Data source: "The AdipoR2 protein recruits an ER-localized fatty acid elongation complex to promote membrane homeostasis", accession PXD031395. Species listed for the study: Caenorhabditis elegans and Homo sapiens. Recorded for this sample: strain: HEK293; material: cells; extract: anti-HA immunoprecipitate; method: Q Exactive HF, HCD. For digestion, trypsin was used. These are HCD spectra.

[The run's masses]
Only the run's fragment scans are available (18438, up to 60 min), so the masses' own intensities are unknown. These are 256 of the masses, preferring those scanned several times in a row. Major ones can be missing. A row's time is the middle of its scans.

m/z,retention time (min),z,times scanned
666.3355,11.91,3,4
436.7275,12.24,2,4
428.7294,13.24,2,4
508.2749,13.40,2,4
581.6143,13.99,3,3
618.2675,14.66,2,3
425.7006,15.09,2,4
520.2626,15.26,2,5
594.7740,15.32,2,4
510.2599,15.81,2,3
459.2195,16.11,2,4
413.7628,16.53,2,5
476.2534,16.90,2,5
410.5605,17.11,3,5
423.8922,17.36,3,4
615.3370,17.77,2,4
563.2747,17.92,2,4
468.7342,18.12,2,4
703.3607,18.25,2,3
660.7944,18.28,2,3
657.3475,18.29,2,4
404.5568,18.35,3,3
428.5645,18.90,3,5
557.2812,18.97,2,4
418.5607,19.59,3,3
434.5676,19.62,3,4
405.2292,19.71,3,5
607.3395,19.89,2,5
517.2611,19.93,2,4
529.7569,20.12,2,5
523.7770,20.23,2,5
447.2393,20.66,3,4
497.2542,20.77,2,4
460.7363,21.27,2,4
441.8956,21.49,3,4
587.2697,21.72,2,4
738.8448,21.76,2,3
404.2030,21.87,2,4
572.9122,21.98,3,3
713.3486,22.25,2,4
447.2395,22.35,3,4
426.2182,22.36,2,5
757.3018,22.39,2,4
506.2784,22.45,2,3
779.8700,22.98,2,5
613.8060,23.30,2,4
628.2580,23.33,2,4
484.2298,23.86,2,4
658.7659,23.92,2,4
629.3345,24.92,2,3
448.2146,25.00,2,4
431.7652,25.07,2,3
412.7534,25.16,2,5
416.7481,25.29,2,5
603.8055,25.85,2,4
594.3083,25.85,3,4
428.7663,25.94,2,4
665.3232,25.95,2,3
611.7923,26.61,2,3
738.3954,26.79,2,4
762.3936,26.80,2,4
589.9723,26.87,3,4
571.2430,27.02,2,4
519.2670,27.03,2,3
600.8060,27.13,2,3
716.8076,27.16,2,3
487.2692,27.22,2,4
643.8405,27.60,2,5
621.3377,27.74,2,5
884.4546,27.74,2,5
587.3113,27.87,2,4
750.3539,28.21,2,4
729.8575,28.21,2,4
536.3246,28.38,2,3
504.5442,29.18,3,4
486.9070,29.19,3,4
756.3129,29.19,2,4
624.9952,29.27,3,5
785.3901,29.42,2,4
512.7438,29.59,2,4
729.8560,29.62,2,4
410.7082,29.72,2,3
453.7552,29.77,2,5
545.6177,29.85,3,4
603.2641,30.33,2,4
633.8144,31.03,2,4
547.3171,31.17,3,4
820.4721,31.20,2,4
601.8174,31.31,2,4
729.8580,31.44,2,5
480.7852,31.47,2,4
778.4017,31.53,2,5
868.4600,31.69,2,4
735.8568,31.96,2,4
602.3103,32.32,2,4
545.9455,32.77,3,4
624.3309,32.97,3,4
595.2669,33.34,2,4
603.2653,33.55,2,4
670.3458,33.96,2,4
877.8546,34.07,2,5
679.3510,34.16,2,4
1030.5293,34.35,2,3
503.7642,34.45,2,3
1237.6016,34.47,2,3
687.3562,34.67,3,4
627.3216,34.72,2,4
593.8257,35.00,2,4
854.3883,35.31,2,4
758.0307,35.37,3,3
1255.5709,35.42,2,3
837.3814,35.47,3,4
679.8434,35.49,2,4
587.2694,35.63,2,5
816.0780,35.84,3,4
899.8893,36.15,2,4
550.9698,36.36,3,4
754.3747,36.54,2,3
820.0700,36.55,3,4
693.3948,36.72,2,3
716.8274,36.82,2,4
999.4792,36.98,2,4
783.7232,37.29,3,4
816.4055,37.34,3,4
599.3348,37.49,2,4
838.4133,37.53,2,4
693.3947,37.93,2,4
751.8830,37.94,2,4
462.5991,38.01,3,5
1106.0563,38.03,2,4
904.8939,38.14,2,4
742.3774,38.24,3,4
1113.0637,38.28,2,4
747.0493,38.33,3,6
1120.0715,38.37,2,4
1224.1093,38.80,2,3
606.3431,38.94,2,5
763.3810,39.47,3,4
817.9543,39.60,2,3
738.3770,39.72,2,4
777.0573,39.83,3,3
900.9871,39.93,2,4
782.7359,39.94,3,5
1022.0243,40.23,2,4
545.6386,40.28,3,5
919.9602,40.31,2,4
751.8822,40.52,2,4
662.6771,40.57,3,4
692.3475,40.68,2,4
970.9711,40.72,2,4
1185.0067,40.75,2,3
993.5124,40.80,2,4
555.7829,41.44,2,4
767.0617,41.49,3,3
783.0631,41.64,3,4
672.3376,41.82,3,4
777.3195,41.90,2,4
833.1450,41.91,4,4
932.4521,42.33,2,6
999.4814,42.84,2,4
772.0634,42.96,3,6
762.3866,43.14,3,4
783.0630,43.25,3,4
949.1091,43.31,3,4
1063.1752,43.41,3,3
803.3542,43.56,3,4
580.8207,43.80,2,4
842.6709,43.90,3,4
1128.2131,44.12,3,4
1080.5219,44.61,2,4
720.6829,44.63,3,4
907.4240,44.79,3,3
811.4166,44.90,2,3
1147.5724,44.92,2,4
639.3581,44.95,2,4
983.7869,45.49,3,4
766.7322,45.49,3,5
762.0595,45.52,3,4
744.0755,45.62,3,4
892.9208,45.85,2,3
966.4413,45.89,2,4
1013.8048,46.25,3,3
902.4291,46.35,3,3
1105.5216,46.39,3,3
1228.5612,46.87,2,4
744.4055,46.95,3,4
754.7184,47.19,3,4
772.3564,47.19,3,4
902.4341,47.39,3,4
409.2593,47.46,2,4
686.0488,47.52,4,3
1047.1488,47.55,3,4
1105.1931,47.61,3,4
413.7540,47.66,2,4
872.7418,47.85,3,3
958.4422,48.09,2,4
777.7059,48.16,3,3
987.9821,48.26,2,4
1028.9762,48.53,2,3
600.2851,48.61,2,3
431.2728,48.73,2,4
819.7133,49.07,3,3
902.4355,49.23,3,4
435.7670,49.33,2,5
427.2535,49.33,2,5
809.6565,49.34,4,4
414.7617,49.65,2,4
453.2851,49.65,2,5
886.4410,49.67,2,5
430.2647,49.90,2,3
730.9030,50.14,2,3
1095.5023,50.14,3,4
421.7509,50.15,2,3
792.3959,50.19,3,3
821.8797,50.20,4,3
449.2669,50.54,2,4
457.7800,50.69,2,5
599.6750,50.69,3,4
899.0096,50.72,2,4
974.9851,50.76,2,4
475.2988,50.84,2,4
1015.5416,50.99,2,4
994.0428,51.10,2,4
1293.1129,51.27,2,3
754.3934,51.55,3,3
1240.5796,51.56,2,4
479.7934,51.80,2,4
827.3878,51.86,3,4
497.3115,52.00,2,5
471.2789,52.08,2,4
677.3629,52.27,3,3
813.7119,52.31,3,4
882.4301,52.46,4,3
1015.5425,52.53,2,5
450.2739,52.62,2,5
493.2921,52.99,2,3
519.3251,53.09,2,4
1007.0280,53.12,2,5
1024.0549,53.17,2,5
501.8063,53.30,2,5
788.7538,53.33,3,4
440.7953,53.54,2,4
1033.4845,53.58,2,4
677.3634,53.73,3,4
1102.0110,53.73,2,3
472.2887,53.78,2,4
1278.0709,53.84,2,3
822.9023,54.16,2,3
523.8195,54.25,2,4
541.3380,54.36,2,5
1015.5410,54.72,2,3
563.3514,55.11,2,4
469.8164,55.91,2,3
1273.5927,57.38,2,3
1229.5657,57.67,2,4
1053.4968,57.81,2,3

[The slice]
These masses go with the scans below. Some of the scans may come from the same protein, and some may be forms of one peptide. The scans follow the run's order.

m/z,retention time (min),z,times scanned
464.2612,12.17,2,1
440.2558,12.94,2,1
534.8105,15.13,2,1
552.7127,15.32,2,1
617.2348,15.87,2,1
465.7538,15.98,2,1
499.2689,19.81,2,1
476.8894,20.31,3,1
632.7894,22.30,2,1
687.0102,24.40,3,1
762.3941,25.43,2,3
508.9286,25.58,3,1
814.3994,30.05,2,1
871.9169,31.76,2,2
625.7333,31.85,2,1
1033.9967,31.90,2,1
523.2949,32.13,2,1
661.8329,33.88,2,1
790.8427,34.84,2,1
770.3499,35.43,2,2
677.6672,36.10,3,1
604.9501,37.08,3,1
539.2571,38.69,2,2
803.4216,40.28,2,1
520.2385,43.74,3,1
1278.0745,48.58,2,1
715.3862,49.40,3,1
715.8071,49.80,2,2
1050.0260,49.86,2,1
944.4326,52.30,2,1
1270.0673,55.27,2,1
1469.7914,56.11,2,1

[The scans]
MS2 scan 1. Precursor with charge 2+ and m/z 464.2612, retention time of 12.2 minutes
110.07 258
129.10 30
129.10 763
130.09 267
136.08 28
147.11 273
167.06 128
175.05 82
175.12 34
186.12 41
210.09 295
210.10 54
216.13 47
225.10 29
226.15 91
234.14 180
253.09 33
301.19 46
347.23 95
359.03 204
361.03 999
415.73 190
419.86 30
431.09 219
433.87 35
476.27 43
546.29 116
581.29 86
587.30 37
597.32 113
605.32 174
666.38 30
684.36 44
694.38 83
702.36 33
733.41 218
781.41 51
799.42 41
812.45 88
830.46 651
Call: none found

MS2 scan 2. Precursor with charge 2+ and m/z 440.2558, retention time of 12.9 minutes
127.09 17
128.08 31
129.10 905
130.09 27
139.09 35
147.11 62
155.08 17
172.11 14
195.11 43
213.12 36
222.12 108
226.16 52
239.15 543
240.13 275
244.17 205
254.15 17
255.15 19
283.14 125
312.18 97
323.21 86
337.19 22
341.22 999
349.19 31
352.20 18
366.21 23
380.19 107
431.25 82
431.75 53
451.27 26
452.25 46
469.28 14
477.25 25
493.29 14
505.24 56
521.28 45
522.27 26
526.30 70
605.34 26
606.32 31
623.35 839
Call: QKPGQPPK
Probability correct: 99%
Peak identities:
341.22: y3
129.10: y1-H2O
623.35: y6
239.15: b2-H2O
240.13: b2-NH3
244.17: y2
283.14: internal PGQ
380.19: internal PGQP
312.18: y6^2
323.21: y3-H2O
431.25: precursor-H2O^2
526.30: y5
147.11: y1
431.75: precursor-NH3^2
226.16: y2-H2O
452.25: y4-NH3
521.28: b5-H2O
195.11: internal PP
606.32: y6-NH3
130.09: y1-NH3
522.27: b5-NH3
451.27: y4-H2O
477.25: internal PGQPP
337.19: b3-NH3
127.09: internal PG-CO
155.08: internal PG
469.28: y4

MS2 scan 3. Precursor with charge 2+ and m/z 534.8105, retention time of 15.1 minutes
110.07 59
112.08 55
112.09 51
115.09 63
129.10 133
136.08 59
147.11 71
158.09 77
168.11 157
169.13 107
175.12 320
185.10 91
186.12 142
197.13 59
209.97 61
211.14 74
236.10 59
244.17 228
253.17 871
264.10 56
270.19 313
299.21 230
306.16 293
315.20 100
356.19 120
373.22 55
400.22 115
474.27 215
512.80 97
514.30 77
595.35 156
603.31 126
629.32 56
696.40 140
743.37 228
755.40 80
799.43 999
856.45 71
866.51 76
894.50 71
Call: RLPVEEGLR
Probability correct: 45%
Also possible: RPLVEEGLR, 15%
Two adjacent residues could be the other way round.
Peak identities for the first candidate:
799.43: y7
253.17: b2-NH3
175.12: y1
270.19: b2
474.27: y4
595.35: b5
603.31: y5
400.22: y7^2
169.13: internal PV-CO
158.09: y1-NH3
866.51: a8
211.14: internal LP
894.50: b8
197.13: internal PV
112.09: imm(R-NH3)

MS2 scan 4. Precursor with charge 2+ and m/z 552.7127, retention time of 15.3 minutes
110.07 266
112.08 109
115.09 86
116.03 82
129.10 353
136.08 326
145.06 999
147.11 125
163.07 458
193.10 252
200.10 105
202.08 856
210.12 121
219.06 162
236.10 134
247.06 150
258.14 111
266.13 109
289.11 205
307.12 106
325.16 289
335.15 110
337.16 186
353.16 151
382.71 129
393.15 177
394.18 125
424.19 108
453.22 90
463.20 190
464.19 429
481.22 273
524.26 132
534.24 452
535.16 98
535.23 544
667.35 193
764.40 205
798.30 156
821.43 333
Call: QSHGAAPC[Methylthio]SGGS
Probability correct: 90%
Protein: Protein S100-A7 (S100A7, P31151) (or a close relative)
Peak identities:
145.06: y2-H2O
202.08: y3-H2O
535.23: b6-NH3
163.07: y2
534.24: b6-H2O
464.19: b5-NH3
325.16: b7^2
481.22: b5
110.07: imm(H)
289.11: y4-H2O
463.20: b5-H2O
337.16: internal HGAA
393.15: b4-NH3
219.06: internal PC[Methylthio]-CO
798.30: b8
353.16: b3
247.06: internal PC[Methylthio]
335.15: b3-H2O
266.13: internal HGA
307.12: y4
200.10: internal GAA
535.16: y6-H2O
453.22: a5

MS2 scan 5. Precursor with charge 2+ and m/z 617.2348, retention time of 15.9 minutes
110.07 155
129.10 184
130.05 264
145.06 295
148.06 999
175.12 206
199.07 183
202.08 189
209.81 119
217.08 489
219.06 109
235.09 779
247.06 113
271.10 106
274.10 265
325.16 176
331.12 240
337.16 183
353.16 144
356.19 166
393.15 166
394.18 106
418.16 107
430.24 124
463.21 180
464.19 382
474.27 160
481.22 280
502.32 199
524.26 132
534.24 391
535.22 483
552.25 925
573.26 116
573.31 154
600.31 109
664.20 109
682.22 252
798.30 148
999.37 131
Relative to scan 4, the neutral mass is about 129.04 Da heavier. Recurring here: that scan's b3, b5, b7^2 and b8.
Call: QSHGAAPC[Methylthio]SGGSQ[Deamidated]
Probability correct: 99%
Protein: Protein S100-A7 (S100A7, P31151) (or a close relative)
Peak identities:
148.06: y1
552.25: b6
235.09: y2
217.08: y2-H2O
535.22: b6-NH3
534.24: b6-H2O
464.19: b5-NH3
145.06: internal SG
481.22: b5
274.10: y3-H2O
130.05: y1-H2O
682.22: y7
331.12: y4-H2O
202.08: internal SGG
337.16: internal HGAA
199.07: b2-NH3
463.21: b5-H2O
325.16: b7^2
393.15: b4-NH3
110.07: imm(H)
798.30: b8
353.16: b3
524.26: a6
999.37: b11
247.06: internal PC[Methylthio]
664.20: y7-H2O
219.06: internal PC[Methylthio]-CO
418.16: y5-H2O

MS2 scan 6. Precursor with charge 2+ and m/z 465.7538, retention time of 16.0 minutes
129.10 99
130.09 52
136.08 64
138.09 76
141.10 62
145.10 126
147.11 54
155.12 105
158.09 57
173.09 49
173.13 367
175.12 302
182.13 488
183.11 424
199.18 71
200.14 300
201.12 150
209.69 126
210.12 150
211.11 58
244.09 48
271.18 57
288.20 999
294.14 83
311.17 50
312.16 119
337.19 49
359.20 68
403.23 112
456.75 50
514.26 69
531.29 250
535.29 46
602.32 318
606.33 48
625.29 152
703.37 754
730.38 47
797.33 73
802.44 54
Call: QVTAQDIR
Probability correct: 99%
Protein: Enhancer of filamentation 1 (NEDD9, Q14511)
Peak identities:
288.20: y2
703.37: y6
183.11: internal VT-H2O
173.13: internal VT-CO
602.32: y5
175.12: y1
200.14: a2
531.29: y4
625.29: b6-H2O
210.12: b2-H2O
201.12: internal VT
145.10: internal TA-CO
312.16: b3-NH3
403.23: y3
514.26: y4-NH3
211.11: b2-NH3
271.18: y2-NH3
158.09: y1-NH3
802.44: y7
311.17: b3-H2O
456.75: precursor-H2O^2
173.09: internal TA
244.09: internal QD

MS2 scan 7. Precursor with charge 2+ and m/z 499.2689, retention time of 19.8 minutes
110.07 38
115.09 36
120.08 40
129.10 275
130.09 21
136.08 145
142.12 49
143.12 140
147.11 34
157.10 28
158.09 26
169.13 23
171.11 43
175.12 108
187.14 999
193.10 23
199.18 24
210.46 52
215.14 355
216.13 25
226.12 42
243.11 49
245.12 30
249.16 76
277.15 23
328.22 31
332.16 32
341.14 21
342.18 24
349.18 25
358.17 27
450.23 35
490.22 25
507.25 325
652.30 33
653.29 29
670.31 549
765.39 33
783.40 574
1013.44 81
Call: not identified

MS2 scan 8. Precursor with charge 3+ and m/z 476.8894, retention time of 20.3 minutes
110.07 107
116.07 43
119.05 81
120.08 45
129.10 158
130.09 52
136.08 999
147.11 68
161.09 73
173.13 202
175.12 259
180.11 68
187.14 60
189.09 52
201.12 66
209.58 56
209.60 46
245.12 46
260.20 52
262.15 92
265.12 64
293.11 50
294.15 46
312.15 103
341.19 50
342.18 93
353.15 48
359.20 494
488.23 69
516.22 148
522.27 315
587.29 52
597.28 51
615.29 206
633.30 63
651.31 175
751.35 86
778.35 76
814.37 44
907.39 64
Call: TGHGYVYEYPSR
Probability correct: 99%
Protein: Enhancer of filamentation 1 (NEDD9, Q14511)
Peak identities:
136.08: imm(Y)
359.20: y3
522.27: y4
175.12: y1
615.29: b6
651.31: y5
516.22: b5
110.07: imm(H)
342.18: y3-NH3
262.15: y2
778.35: b7
488.23: a5
180.11: y3^2
907.39: b8
265.12: internal YE-CO
633.30: y5-H2O
587.29: a6
597.28: b6-H2O
293.11: internal YE
341.19: y3-H2O
353.15: b4
245.12: y2-NH3
814.37: y6

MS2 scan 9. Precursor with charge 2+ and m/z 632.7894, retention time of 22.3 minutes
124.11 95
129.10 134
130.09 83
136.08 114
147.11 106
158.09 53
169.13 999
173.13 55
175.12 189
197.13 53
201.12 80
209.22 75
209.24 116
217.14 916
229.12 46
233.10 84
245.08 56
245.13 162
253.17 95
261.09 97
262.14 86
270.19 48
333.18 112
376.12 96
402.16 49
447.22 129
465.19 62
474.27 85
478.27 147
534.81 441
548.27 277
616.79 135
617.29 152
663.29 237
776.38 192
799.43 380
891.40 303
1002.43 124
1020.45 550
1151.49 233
Call: IMEDLDTNADK
Probability correct: 99%
Protein: Protein S100-A9 (S100A9, P06702)
Peak identities:
217.14: a2
1020.45: y9
891.40: y8
548.27: y5
663.29: y6
1151.49: y10
776.38: y7
245.13: b2
129.10: y1-H2O
447.22: y4
1002.43: y9-H2O
333.18: y3
147.11: y1
261.09: internal ME
376.12: internal MED
262.14: y2
233.10: internal ME-CO
130.09: y1-NH3
201.12: internal DL-CO
245.08: internal ED
402.16: internal DTNA
229.12: internal DL

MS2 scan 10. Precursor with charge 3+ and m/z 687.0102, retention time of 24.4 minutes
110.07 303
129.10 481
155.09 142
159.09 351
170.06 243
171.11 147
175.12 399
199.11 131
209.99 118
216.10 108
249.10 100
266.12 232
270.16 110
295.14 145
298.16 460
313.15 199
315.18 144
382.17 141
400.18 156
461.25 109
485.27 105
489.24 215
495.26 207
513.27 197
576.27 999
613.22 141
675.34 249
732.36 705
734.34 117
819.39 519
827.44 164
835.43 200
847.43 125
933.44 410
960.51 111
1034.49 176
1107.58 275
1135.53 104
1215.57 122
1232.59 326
Call: WKPSQSLPTTNSGVSAQDR
Probability correct: 99%
Protein: Enhancer of filamentation 1 (NEDD9, Q14511)
Peak identities:
576.27: y5
732.36: y7
819.39: y8
298.16: b2-NH3
933.44: y9
175.12: y1
159.09: imm(W)
1232.59: y12
675.34: y6
489.24: y4
313.15: internal PSQ
513.27: internal PSQSL
1034.49: y10
827.44: b7
400.18: internal PSQS
171.11: internal PT-CO
295.14: internal PSQ-H2O
315.18: b2
199.11: internal PT
1215.57: y12-NH3
216.10: internal SQ
1135.53: y11

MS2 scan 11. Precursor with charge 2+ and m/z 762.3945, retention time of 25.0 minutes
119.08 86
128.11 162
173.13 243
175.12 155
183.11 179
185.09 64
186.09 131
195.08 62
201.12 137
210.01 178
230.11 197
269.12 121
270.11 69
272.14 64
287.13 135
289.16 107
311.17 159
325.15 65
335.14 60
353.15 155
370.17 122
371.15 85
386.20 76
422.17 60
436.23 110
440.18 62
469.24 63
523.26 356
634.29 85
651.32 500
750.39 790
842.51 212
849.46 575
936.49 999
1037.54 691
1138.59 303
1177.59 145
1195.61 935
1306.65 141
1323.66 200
Call: VTQGTTSVVQSFNR
Probability correct: 99%
Peak identities:
936.49: y8
1195.61: y11
750.39: y6
1037.54: y9
849.46: y7
651.32: y5
523.26: y4
1138.59: y10
173.13: a2
1323.66: y12
230.11: internal TQ
183.11: b2-H2O
311.17: b3-H2O
175.12: y1
1177.59: y11-H2O
1306.65: y12-NH3
201.12: b2
287.13: internal TQG
186.09: internal QG
269.12: internal TQG-H2O
436.23: y3
289.16: y2
634.29: y5-NH3
386.20: b4
272.14: y2-NH3
469.24: b5-H2O

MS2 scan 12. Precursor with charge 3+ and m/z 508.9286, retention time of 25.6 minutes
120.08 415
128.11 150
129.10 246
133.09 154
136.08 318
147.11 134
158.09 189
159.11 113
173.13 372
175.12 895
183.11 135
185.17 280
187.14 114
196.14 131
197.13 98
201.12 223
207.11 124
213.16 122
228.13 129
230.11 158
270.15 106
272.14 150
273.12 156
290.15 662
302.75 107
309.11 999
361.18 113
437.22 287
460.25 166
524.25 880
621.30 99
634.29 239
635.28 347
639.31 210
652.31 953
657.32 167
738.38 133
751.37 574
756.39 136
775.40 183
Call: VTQGTTSVVQSFN[Deamidated]R
Probability correct: 40%
Peak identities:
652.31: y5
175.12: y1
524.25: y4
290.15: y2
751.37: y6
120.08: imm(F)
173.13: a2
635.28: y5-NH3
437.22: y3
634.29: y5-H2O
201.12: b2
158.09: y1-NH3
657.32: b7-H2O
230.11: internal TQ
273.12: y2-NH3
272.14: y2-H2O
756.39: b8-H2O
183.11: b2-H2O
228.13: internal VQ

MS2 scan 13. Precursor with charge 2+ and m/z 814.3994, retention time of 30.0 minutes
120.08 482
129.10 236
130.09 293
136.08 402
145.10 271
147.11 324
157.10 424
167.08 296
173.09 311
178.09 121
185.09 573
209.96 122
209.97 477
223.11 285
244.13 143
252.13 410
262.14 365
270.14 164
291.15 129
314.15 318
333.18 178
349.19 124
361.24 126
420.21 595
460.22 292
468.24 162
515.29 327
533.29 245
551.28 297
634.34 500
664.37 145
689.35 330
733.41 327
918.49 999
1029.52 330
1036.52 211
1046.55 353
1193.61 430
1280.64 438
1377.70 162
Call: YSPSFQGQVTISADK
Probability correct: 99%
Protein: Immunoglobulin heavy variable 5-51 (IGHV5-51, A0A0C4DH38)
Peak identities:
918.49: y9
420.21: y4
185.09: internal SP
634.34: y6
120.08: imm(F)
1280.64: y12
1193.61: y11
157.10: internal SP-CO
136.08: imm(Y)
262.14: y2
1046.55: y10
689.35: y13^2
1029.52: y10-NH3
515.29: y5-H2O
733.41: y7
147.11: y1
167.08: internal SP-H2O
130.09: y1-NH3
460.22: internal PSFQ
223.11: a2
533.29: y5
129.10: y1-H2O
333.18: y3
1377.70: y13
244.13: y2-H2O

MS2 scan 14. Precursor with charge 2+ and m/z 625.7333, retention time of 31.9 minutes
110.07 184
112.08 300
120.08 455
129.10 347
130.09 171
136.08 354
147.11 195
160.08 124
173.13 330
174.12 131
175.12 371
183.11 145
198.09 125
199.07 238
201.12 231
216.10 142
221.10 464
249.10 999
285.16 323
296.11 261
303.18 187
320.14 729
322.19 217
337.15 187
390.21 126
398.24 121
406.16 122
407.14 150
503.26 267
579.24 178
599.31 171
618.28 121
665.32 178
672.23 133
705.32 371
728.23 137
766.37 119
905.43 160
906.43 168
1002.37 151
Call: [Gln->pyro-Glu]-QHAMQC[Methylthio]VQC[Methylthio]K
Probability correct: 99%
Protein: Four and a half LIM domains protein 2 (FHL2, Q14192)
Peak identities:
249.10: b2
320.14: b3
221.10: a2
129.10: y1-H2O
296.11: y2
147.11: y1
110.07: imm(H)
579.24: b5
130.09: y1-NH3
1002.37: y8
407.14: y3-NH3
728.23: b6
672.23: y5
406.16: y3-H2O

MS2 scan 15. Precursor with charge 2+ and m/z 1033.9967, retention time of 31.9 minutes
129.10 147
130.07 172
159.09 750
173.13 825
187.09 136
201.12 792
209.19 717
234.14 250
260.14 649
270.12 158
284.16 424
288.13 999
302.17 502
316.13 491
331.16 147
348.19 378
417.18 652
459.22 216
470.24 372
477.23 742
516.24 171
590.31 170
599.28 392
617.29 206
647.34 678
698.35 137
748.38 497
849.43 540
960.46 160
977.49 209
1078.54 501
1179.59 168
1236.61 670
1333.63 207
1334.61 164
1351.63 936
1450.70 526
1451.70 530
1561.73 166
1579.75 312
Call: TVTWEVDGTTQTTGIENSK
Probability correct: 99%
Peak identities:
288.13: internal TW
1351.63: y13
173.13: a2
201.12: b2
159.09: imm(W)
477.23: y4
647.34: y6
1236.61: y12
417.18: internal TWE
260.14: internal TW-CO
849.43: y8
1451.70: y14 isotope
1450.70: y14
302.17: b3
1078.54: y10
748.38: y7
316.13: internal WE
284.16: b3-H2O
599.28: b5-H2O
348.19: y3
470.24: b4-H2O
1579.75: y15
234.14: y2
459.22: y4-H2O
977.49: y9
1333.63: y13-H2O
617.29: b5
516.24: internal VTWE
590.31: y5
1179.59: y11
1561.73: y15-H2O
1334.61: y13-NH3
960.46: y9-NH3
270.12: internal TW-H2O
129.10: y1-H2O
331.16: y3-NH3
698.35: b6-H2O

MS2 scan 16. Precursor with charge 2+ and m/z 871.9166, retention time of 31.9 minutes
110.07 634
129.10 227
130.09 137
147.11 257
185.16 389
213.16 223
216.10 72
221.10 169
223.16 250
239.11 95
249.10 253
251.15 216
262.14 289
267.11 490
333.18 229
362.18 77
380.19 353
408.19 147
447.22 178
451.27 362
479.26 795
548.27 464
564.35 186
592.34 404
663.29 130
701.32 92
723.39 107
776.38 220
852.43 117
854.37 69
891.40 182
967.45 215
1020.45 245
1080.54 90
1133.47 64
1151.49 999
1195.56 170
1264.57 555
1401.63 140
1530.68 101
Against scan 9, this peptide measures about 478.25 Da heavier. The peaks in common include scan 9's y3, y4, y5, y6, y7, y8, y9 and y10. Moved by the same mass: scan 9's b2 to 723.39 (b6 here).
Call: VIEHIMEDLDTNADK
Probability correct: 99%
Protein: Protein S100-A9 (S100A9, P06702)
Peak identities:
1151.49: y10
479.26: b4
110.07: imm(H)
1264.57: y11
267.11: internal EH
548.27: y5
592.34: b5
185.16: a2
451.27: a4
380.19: internal IEH
262.14: y2
147.11: y1
249.10: internal EH-H2O
223.16: internal HI-CO
1020.45: y9
333.18: y3
129.10: y1-H2O
213.16: b2
776.38: y7
251.15: internal HI
967.45: b8
564.35: a5
891.40: y8
447.22: y4
1195.56: b10
1401.63: y12
130.09: y1-NH3
663.29: y6
852.43: b7
723.39: b6
1530.68: y13
239.11: internal EH-CO
701.32: y12^2
1080.54: b9
362.18: internal IEH-H2O
216.10: internal TN
1133.47: y10-H2O

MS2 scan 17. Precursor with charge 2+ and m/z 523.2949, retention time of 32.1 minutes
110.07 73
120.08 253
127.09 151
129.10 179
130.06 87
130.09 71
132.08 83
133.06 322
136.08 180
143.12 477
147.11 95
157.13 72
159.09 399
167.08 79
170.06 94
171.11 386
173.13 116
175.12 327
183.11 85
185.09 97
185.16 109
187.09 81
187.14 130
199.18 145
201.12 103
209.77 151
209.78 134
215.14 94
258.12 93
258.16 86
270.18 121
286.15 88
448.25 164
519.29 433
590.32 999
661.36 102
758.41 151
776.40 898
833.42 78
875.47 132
Call: GLVWAATTAR
Probability correct: 99%
Protein: Sodium-independent sulfate anion transporter (SLC26A11, Q86WA9)
Peak identities:
590.32: y6
776.40: y7
143.12: a2
519.29: y5
159.09: imm(W)
171.11: b2
175.12: y1
448.25: y4
875.47: y8
270.18: b3
258.12: internal WA
286.15: internal VW
258.16: internal VW-CO

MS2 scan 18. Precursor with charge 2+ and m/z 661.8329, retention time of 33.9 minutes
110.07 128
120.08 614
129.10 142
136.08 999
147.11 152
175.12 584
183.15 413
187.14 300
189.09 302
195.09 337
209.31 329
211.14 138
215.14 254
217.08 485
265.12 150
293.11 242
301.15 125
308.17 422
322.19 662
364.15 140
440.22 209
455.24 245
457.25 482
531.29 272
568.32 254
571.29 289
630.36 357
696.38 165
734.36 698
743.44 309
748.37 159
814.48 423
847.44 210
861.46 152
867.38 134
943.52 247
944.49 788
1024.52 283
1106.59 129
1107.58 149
Call: SQ[Deamidated]YEALVEINR
Probability correct: 99%
Protein: Keratin, type I cuticular Ha4 (KRT34, O76011) (or a close relative), a common contaminant
Peak identities:
136.08: imm(Y)
175.12: y1
217.08: b2
814.48: y7
630.36: y5
743.44: y6
189.09: a2
531.29: y4
943.52: y8
1107.58: y9 isotope
364.15: internal YEA
1106.59: y9

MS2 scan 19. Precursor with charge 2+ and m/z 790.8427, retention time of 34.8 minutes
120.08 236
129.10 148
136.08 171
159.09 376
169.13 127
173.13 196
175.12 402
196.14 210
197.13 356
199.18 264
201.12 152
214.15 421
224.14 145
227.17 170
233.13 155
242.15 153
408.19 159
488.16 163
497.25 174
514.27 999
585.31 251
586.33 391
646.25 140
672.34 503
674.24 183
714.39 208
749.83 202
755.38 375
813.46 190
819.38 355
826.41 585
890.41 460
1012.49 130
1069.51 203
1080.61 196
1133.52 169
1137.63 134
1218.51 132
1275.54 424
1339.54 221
Call: QLGC[Methylthio]GWAM[Oxidation]SAPGNAR
Probability correct: 99%
Protein: Scavenger receptor cysteine-rich domain-containing protein DMBT1 (DMBT1, Q9UGM3)
Peak identities:
514.27: y5
826.41: y9-CH4SO
672.34: y7
890.41: y9
1275.54: y13-CH4SO
214.15: a2
175.12: y1
159.09: imm(W)
755.38: y8-CH4SO
819.38: y8
585.31: y6
1339.54: y13
1069.51: y11-CH4SO
674.24: b6-NH3
497.25: y5-NH3
1133.52: y11
488.16: b5-NH3
242.15: b2
224.14: b2-H2O
1218.51: y12-CH4SO
1012.49: y10-CH4SO

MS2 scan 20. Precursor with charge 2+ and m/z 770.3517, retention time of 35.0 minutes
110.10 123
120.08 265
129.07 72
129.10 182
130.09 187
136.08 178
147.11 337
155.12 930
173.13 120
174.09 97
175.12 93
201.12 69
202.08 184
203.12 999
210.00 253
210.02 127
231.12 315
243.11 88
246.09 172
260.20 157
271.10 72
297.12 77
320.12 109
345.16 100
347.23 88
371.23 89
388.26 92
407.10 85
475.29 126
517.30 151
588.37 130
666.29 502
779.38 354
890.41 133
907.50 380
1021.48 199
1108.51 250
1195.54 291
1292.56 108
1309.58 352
Call: VMNSSNQLC[Methylthio]EQLK
Probability correct: 99%
Protein: Enhancer of filamentation 1 (NEDD9, Q14511)
Peak identities:
203.12: a2
666.29: y5
779.38: y6
1309.58: y11
147.11: y1
231.12: b2
1195.54: y10
1108.51: y9
1021.48: y8
130.09: y1-NH3
202.08: internal NS
129.10: y1-H2O
246.09: internal MN
260.20: y2
517.30: y4
890.41: y7-NH3
1292.56: y11-NH3
345.16: b3
174.09: internal NS-CO
388.26: y3
371.23: y3-NH3
243.11: internal NQ
407.10: internal C[Methylthio]EQ

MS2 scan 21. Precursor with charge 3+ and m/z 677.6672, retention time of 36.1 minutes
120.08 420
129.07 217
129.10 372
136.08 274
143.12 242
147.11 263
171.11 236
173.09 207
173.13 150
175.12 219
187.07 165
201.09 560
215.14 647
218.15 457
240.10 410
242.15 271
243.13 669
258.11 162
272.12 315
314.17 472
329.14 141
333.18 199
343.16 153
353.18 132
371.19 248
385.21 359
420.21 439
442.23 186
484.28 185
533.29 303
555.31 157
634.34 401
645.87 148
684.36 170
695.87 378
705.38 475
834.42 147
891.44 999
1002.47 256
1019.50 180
Call: LEAAVAEAEQQGEATLSDAK
Probability correct: 99%
Protein: Keratin, type II cuticular Hb4 (KRT84, Q9NSB2) (or a close relative), a common contaminant
Peak identities:
891.44: y9
243.13: b2
215.14: a2
201.09: internal EA
705.38: y7
314.17: b3
218.15: y2
420.21: y4
240.10: internal EQ-H2O
634.34: y6
129.10: y1-H2O
385.21: b4
272.12: internal EAA
533.29: y5
242.15: internal AAV
147.11: y1
1002.47: y10-NH3
371.19: internal EAAV
143.12: internal AV-CO
171.11: internal AV
173.09: internal AT
333.18: y3
484.28: b5
1019.50: y10
684.36: b7
187.07: internal GE
258.11: internal EQ
555.31: b6
834.42: y8
329.14: internal AEQ

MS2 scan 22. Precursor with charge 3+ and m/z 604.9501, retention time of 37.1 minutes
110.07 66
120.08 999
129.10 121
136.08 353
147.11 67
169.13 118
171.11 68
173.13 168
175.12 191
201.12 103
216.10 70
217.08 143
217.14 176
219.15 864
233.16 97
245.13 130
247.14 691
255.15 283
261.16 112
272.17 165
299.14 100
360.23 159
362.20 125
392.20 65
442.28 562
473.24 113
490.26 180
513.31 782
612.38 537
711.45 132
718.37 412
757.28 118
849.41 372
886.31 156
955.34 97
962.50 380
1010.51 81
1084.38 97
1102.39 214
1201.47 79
Call: GQDHC[Methylthio]GIESEVVAGIPR
Probability correct: 99%
Protein: Cathepsin B (CTSB, P07858)
Peak identities:
513.31: y5
442.28: y4
612.38: y6
255.15: y2-NH3
1102.39: b10
175.12: y1
272.17: y2
886.31: b8
711.45: y7
757.28: b7
1084.38: b10-H2O
955.34: b9-H2O
1201.47: b11
110.07: imm(H)

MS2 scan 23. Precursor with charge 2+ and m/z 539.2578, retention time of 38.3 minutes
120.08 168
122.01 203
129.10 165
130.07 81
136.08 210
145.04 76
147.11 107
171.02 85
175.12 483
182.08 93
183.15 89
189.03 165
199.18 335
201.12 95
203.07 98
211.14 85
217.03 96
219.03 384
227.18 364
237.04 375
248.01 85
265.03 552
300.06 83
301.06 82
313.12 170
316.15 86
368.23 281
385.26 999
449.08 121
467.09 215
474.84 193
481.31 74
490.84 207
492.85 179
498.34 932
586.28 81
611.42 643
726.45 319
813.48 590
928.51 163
Call: C[Methylthio]DSDILPLR
Probability correct: 99%
Protein: Leucine-rich repeat-containing protein 15 (LRRC15, Q8TF66)
Peak identities:
385.26: y3
498.34: y4
611.42: y5
813.48: y7
265.03: b2
175.12: y1
237.04: a2
227.18: internal IL
199.18: internal IL-CO
726.45: y6
368.23: y3-NH3
467.09: b4
122.01: a1
928.51: y8
449.08: b4-H2O
203.07: internal DS
183.15: internal LP-CO
316.15: internal SDI
211.14: internal LP
481.31: y4-NH3

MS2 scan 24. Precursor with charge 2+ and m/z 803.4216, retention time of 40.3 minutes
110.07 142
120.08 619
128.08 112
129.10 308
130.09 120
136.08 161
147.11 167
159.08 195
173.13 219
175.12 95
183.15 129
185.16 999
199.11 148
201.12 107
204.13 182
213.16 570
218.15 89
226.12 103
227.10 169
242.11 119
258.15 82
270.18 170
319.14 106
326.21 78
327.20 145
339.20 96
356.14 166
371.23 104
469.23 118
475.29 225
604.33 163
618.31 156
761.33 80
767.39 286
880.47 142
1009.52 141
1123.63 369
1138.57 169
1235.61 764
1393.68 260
Call: LVGTPEELYEGTLGK
Probability correct: 99%
Protein: Secretoglobin family 1C member 1 (SCGB1C1, Q8TD33) (or a close relative)
Peak identities:
185.16: a2
1235.61: y11
213.16: b2
129.10: y1-H2O
767.39: y7
1393.68: y13
475.29: y5
159.08: internal GT
204.13: y2
270.18: b3
227.10: internal PE
1138.57: y10
147.11: y1
356.14: internal PEE
604.33: y6
136.08: imm(Y)
618.31: y11^2
199.11: internal TP
880.47: y8
1009.52: y9
130.09: y1-NH3
469.23: internal PEEL
371.23: b4
258.15: internal VGT
761.33: internal PEELYE

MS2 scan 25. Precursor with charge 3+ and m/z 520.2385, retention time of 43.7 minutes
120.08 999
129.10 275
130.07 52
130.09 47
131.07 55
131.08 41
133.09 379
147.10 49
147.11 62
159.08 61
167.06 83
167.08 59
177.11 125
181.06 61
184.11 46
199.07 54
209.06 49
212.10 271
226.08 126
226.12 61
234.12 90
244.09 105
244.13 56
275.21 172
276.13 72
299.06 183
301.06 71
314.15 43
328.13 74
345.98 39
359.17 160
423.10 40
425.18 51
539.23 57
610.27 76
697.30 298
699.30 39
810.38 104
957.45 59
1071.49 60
Call: ENFPNFLSAC[Methylthio]DKK
Probability correct: 99%
Protein: Protein S100-A7 (S100A7, P31151) (or a close relative)
Peak identities:
120.08: imm(F)
697.30: y6
129.10: y1-H2O
212.10: internal PN
275.21: y2
359.17: internal NFP
226.08: b2-H2O
244.09: b2
810.38: y7
610.27: y5
147.11: y1
159.08: internal SA
1071.49: y9
957.45: y8
539.23: y4
244.13: internal DK
130.09: y1-NH3
184.11: internal PN-CO
131.08: internal SA-CO
423.10: internal SAC[Methylthio]D

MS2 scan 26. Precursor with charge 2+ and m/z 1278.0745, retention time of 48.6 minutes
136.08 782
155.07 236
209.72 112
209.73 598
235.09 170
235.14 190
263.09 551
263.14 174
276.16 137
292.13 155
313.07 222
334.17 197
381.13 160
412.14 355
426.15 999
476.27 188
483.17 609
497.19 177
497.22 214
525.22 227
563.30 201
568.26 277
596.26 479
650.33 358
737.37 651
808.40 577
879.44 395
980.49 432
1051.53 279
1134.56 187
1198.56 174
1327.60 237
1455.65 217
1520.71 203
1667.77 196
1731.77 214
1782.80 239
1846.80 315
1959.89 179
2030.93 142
Call: LC[Methylthio]YVALDFEQEM[Oxidation]ATAASSSSLEK
Probability correct: 99%
Protein: Actin, cytoplasmic 2 (ACTG1, P63261) (or a close relative)
Peak identities:
426.15: b3
136.08: imm(Y)
737.37: y7
483.17: internal C[Methylthio]YVA
808.40: y8
263.09: b2
596.26: b5
980.49: y10
879.44: y9
650.33: y6
412.14: internal C[Methylthio]YV
1846.80: y17
1051.53: y11
568.26: a5
1782.80: y17-CH4SO
1327.60: y13
525.22: b4
313.07: internal C[Methylthio]Y
1455.65: y14
1731.77: y16
497.22: a4
1520.71: y15-CH4SO
563.30: y5
334.17: internal YVA
1667.77: y16-CH4SO
235.14: internal YV-CO
476.27: y4
1134.56: y12-CH4SO
1959.89: y18
1198.56: y12
263.14: internal YV
235.09: a2
2030.93: y19
276.16: y2

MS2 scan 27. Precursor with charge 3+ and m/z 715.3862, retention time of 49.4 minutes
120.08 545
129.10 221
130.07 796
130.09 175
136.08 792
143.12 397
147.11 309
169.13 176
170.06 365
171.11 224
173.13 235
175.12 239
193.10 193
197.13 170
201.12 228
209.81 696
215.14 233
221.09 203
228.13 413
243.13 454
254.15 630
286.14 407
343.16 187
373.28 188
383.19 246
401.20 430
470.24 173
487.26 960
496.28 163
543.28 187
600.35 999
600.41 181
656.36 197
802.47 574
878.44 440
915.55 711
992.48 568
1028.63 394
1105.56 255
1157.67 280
Call: GIDVQQVSLVINYDLPTNR
Probability correct: 90%
Peak identities:
600.35: y5
487.26: y4
136.08: imm(Y)
992.48: y8
878.44: y7
286.14: b3
143.12: a2
1105.56: y9
175.12: y1
171.11: b2
343.16: internal DVQ
470.24: y4-NH3

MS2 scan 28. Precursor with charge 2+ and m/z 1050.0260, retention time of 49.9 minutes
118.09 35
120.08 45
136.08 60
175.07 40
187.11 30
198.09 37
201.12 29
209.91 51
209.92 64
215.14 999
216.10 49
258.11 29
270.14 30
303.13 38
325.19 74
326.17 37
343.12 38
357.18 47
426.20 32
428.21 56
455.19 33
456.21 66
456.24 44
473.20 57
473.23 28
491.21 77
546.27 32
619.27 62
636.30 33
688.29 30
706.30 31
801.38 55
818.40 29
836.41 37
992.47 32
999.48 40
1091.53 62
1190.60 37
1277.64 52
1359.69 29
Call: QSSGLYSLSSVVSVTSSSQPV
Probability correct: 90%
Peak identities:
215.14: y2
325.19: y3-H2O
456.21: b5-NH3
1091.53: b11-H2O
619.27: b6-NH3
136.08: imm(Y)
1277.64: b13-H2O
216.10: b2
175.07: internal SS
343.12: b4-NH3
303.13: b3
836.41: b8
198.09: b2-H2O
1190.60: b12-H2O
326.17: y3-NH3
118.09: y1
636.30: b6
992.47: b10-H2O
706.30: b7-NH3
187.11: internal SV
818.40: b8-H2O
201.12: internal SL
1359.69: y14-NH3
473.23: b5

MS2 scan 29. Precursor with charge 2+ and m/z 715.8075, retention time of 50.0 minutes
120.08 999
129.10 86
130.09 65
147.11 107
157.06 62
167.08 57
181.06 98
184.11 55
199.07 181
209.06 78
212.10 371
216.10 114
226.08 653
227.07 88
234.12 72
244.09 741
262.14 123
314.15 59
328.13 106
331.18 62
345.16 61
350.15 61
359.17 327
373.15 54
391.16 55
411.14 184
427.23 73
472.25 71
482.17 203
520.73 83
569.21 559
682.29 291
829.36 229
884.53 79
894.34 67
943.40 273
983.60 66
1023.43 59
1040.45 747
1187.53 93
Relative to scan 25, this peptide measures about 128.09 Da lighter. Shared peaks include that scan's b2 and y1. Moved by the same mass: scan 25's y4 to 411.14 (y3 here), y5 to 482.17 (y4 here), y6 to 569.21 (y5 here), y7 to 682.29 (y6 here), y8 to 829.36 (y7 here).
Call: ENFPNFLSAC[Methylthio]DK
Probability correct: 99%
Protein: Protein S100-A7 (S100A7, P31151) (or a close relative)
Peak identities:
120.08: imm(F)
1040.45: y9
244.09: b2
226.08: b2-H2O
569.21: y5
212.10: internal PN
359.17: internal NFP
682.29: y6
943.40: y8
829.36: y7
482.17: y4
411.14: y3
262.14: y2
216.10: a2
147.11: y1
1187.53: y10
227.07: b2-NH3
129.10: y1-H2O
520.73: y9^2
472.25: internal PNFL
130.09: y1-NH3
1023.43: y9-NH3
391.16: b3
184.11: internal PN-CO
373.15: b3-H2O

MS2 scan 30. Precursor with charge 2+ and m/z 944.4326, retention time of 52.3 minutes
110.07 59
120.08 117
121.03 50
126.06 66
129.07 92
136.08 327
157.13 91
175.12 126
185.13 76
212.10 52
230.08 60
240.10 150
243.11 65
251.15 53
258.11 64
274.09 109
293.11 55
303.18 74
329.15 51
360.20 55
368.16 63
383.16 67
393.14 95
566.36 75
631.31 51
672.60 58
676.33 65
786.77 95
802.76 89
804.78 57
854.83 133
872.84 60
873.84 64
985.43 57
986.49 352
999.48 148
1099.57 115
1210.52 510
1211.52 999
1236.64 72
Call: ALYDNVPEC[Methylthio]AEELAFR at M+2
Probability correct: 50%
Protein: Enhancer of filamentation 1 (NEDD9, Q14511), if the peptide is right
Peak identities:
1211.52: y10 isotope
1210.52: y10
136.08: imm(Y)
175.12: y1
120.08: imm(F)
393.14: internal YDN
157.13: a2
185.13: b2
676.33: b6
329.15: internal DNV

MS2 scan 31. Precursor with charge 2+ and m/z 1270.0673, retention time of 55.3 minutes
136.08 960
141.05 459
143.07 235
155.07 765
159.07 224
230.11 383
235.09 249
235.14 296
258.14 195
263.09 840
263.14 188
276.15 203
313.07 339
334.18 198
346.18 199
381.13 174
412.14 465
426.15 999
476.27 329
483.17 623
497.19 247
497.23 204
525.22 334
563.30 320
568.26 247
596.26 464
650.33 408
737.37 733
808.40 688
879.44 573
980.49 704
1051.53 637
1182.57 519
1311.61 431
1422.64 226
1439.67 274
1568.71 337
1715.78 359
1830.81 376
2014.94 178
Against scan 26, this peptide measures about 16.01 Da lighter. The peaks in common include that scan's y4, y5, y6, y7, y8, y9, y10 and y11. Moved by the same mass: that scan's y12 to 1182.57, y13 to 1311.61, y14 to 1439.67, y16 to 1715.78, y17 to 1830.81.
Call: LC[Methylthio]YVALDFEQEMATAASSSSLEK
Probability correct: 99%
Protein: Actin, cytoplasmic 2 (ACTG1, P63261) (or a close relative)
Peak identities:
426.15: b3
136.08: imm(Y)
263.09: b2
737.37: y7
980.49: y10
808.40: y8
1051.53: y11
483.17: internal C[Methylthio]YVA
879.44: y9
1182.57: y12
412.14: internal C[Methylthio]YV
596.26: b5
1311.61: y13
650.33: y6
230.11: internal AAS
1830.81: y17
1715.78: y16
313.07: internal C[Methylthio]Y
1568.71: y15
525.22: b4
476.27: y4
563.30: y5
235.14: internal YV-CO
1439.67: y14
235.09: a2
568.26: a5
1422.64: y14-NH3
497.23: a4
276.15: y2
334.18: internal YVA
258.14: y2-H2O
263.14: internal YV
2014.94: y19

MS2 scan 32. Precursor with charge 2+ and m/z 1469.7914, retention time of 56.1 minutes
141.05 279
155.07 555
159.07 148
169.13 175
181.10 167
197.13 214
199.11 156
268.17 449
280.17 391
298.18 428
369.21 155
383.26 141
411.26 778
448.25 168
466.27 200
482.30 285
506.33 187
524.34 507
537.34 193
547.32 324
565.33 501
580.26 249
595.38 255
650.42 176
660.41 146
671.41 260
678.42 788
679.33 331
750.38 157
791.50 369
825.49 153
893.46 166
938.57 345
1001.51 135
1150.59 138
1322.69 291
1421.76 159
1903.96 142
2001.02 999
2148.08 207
Call: PVAPTVLIFPPAADQVATGTVTIVC[Methylthio]VANK
Probability correct: 99%
Peak identities:
2001.02: y20
678.42: b7
411.26: internal PTVL
524.34: internal PTVLI
565.33: b6
268.17: b3
298.18: internal PTV
280.17: internal PTV-H2O
791.50: b8
938.57: b9
679.33: y6
547.32: b6-H2O
1322.69: y13
671.41: internal PTVLIF
580.26: y5
197.13: b2
2148.08: y21
466.27: b5
537.34: a6
650.42: a7
169.13: a2
448.25: b5-H2O
181.10: internal PT-H2O
893.46: y8
1421.76: y14
199.11: internal PT
369.21: internal VAPT
660.41: b7-H2O
1903.96: y19
1150.59: y11

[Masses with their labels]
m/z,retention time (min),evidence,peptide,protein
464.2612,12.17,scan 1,unknown,-
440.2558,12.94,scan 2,QKPGQPPK,-
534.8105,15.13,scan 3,RLPVEEGLR (only a guess),-
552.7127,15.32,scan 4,QSHGAAPC[Methylthio]SGGS,S100A7 (or a close relative)
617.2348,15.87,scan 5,QSHGAAPC[Methylthio]SGGSQ[Deamidated],S100A7 (or a close relative)
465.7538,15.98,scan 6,QVTAQDIR,NEDD9
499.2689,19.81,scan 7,unknown,-
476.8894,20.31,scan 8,TGHGYVYEYPSR,NEDD9
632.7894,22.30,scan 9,IMEDLDTNADK,S100A9
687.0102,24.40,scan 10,WKPSQSLPTTNSGVSAQDR,NEDD9
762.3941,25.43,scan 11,VTQGTTSVVQSFNR,-
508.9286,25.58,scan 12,VTQGTTSVVQSFN[Deamidated]R (only a guess),-
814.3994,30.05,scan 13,YSPSFQGQVTISADK,IGHV5-51
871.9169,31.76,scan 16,VIEHIMEDLDTNADK,S100A9
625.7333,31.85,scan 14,[Gln->pyro-Glu]-QHAMQC[Methylthio]VQC[Methylthio]K,FHL2
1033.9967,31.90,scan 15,TVTWEVDGTTQTTGIENSK,-
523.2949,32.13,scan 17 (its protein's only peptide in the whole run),GLVWAATTAR,SLC26A11 (rests on one peptide)
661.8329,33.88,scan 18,SQ[Deamidated]YEALVEINR,"KRT34 (or a close relative), a contaminant"
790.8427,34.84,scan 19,QLGC[Methylthio]GWAM[Oxidation]SAPGNAR,DMBT1
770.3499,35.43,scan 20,VMNSSNQLC[Methylthio]EQLK,NEDD9
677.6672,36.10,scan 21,LEAAVAEAEQQGEATLSDAK,"KRT84 (or a close relative), a contaminant"
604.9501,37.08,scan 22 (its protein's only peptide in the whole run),GQDHC[Methylthio]GIESEVVAGIPR,CTSB (rests on one peptide)
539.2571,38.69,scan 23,C[Methylthio]DSDILPLR,LRRC15
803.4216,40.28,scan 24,LVGTPEELYEGTLGK,SCGB1C1 (or a close relative)
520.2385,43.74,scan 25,ENFPNFLSAC[Methylthio]DKK,S100A7 (or a close relative)
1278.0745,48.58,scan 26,LC[Methylthio]YVALDFEQEM[Oxidation]ATAASSSSLEK,ACTG1 (or a close relative)
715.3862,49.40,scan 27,GIDVQQVSLVINYDLPTNR,-
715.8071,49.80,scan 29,ENFPNFLSAC[Methylthio]DK,S100A7 (or a close relative)
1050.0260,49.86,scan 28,QSSGLYSLSSVVSVTSSSQPV,-
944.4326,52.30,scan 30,ALYDNVPEC[Methylthio]AEELAFR at M+2 (uncertain),"NEDD9, if the peptide is right"
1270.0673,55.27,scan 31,LC[Methylthio]YVALDFEQEMATAASSSSLEK,ACTG1 (or a close relative)
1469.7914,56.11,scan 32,PVAPTVLIFPPAADQVATGTVTIVC[Methylthio]VANK,-

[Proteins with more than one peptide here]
- Scans 4, 5, 25 and 29: 4 peptides of Protein S100-A7 (S100A7, P31151). These scans cover residues 38-50 and 89-101 of its 101 residues. Each could also come from a close relative.
- Scans 6, 8, 10 and 20: 4 peptides of Enhancer of filamentation 1 (NEDD9, Q14511). These scans cover residues 160-171, 687-705, 766-773 and 776-788 of its 834 residues. Scan 30 may belong here too.
- Scans 9 and 16: 2 peptides of Protein S100-A9 (S100A9, P06702). These scans cover residues 58-72 of its 114 residues.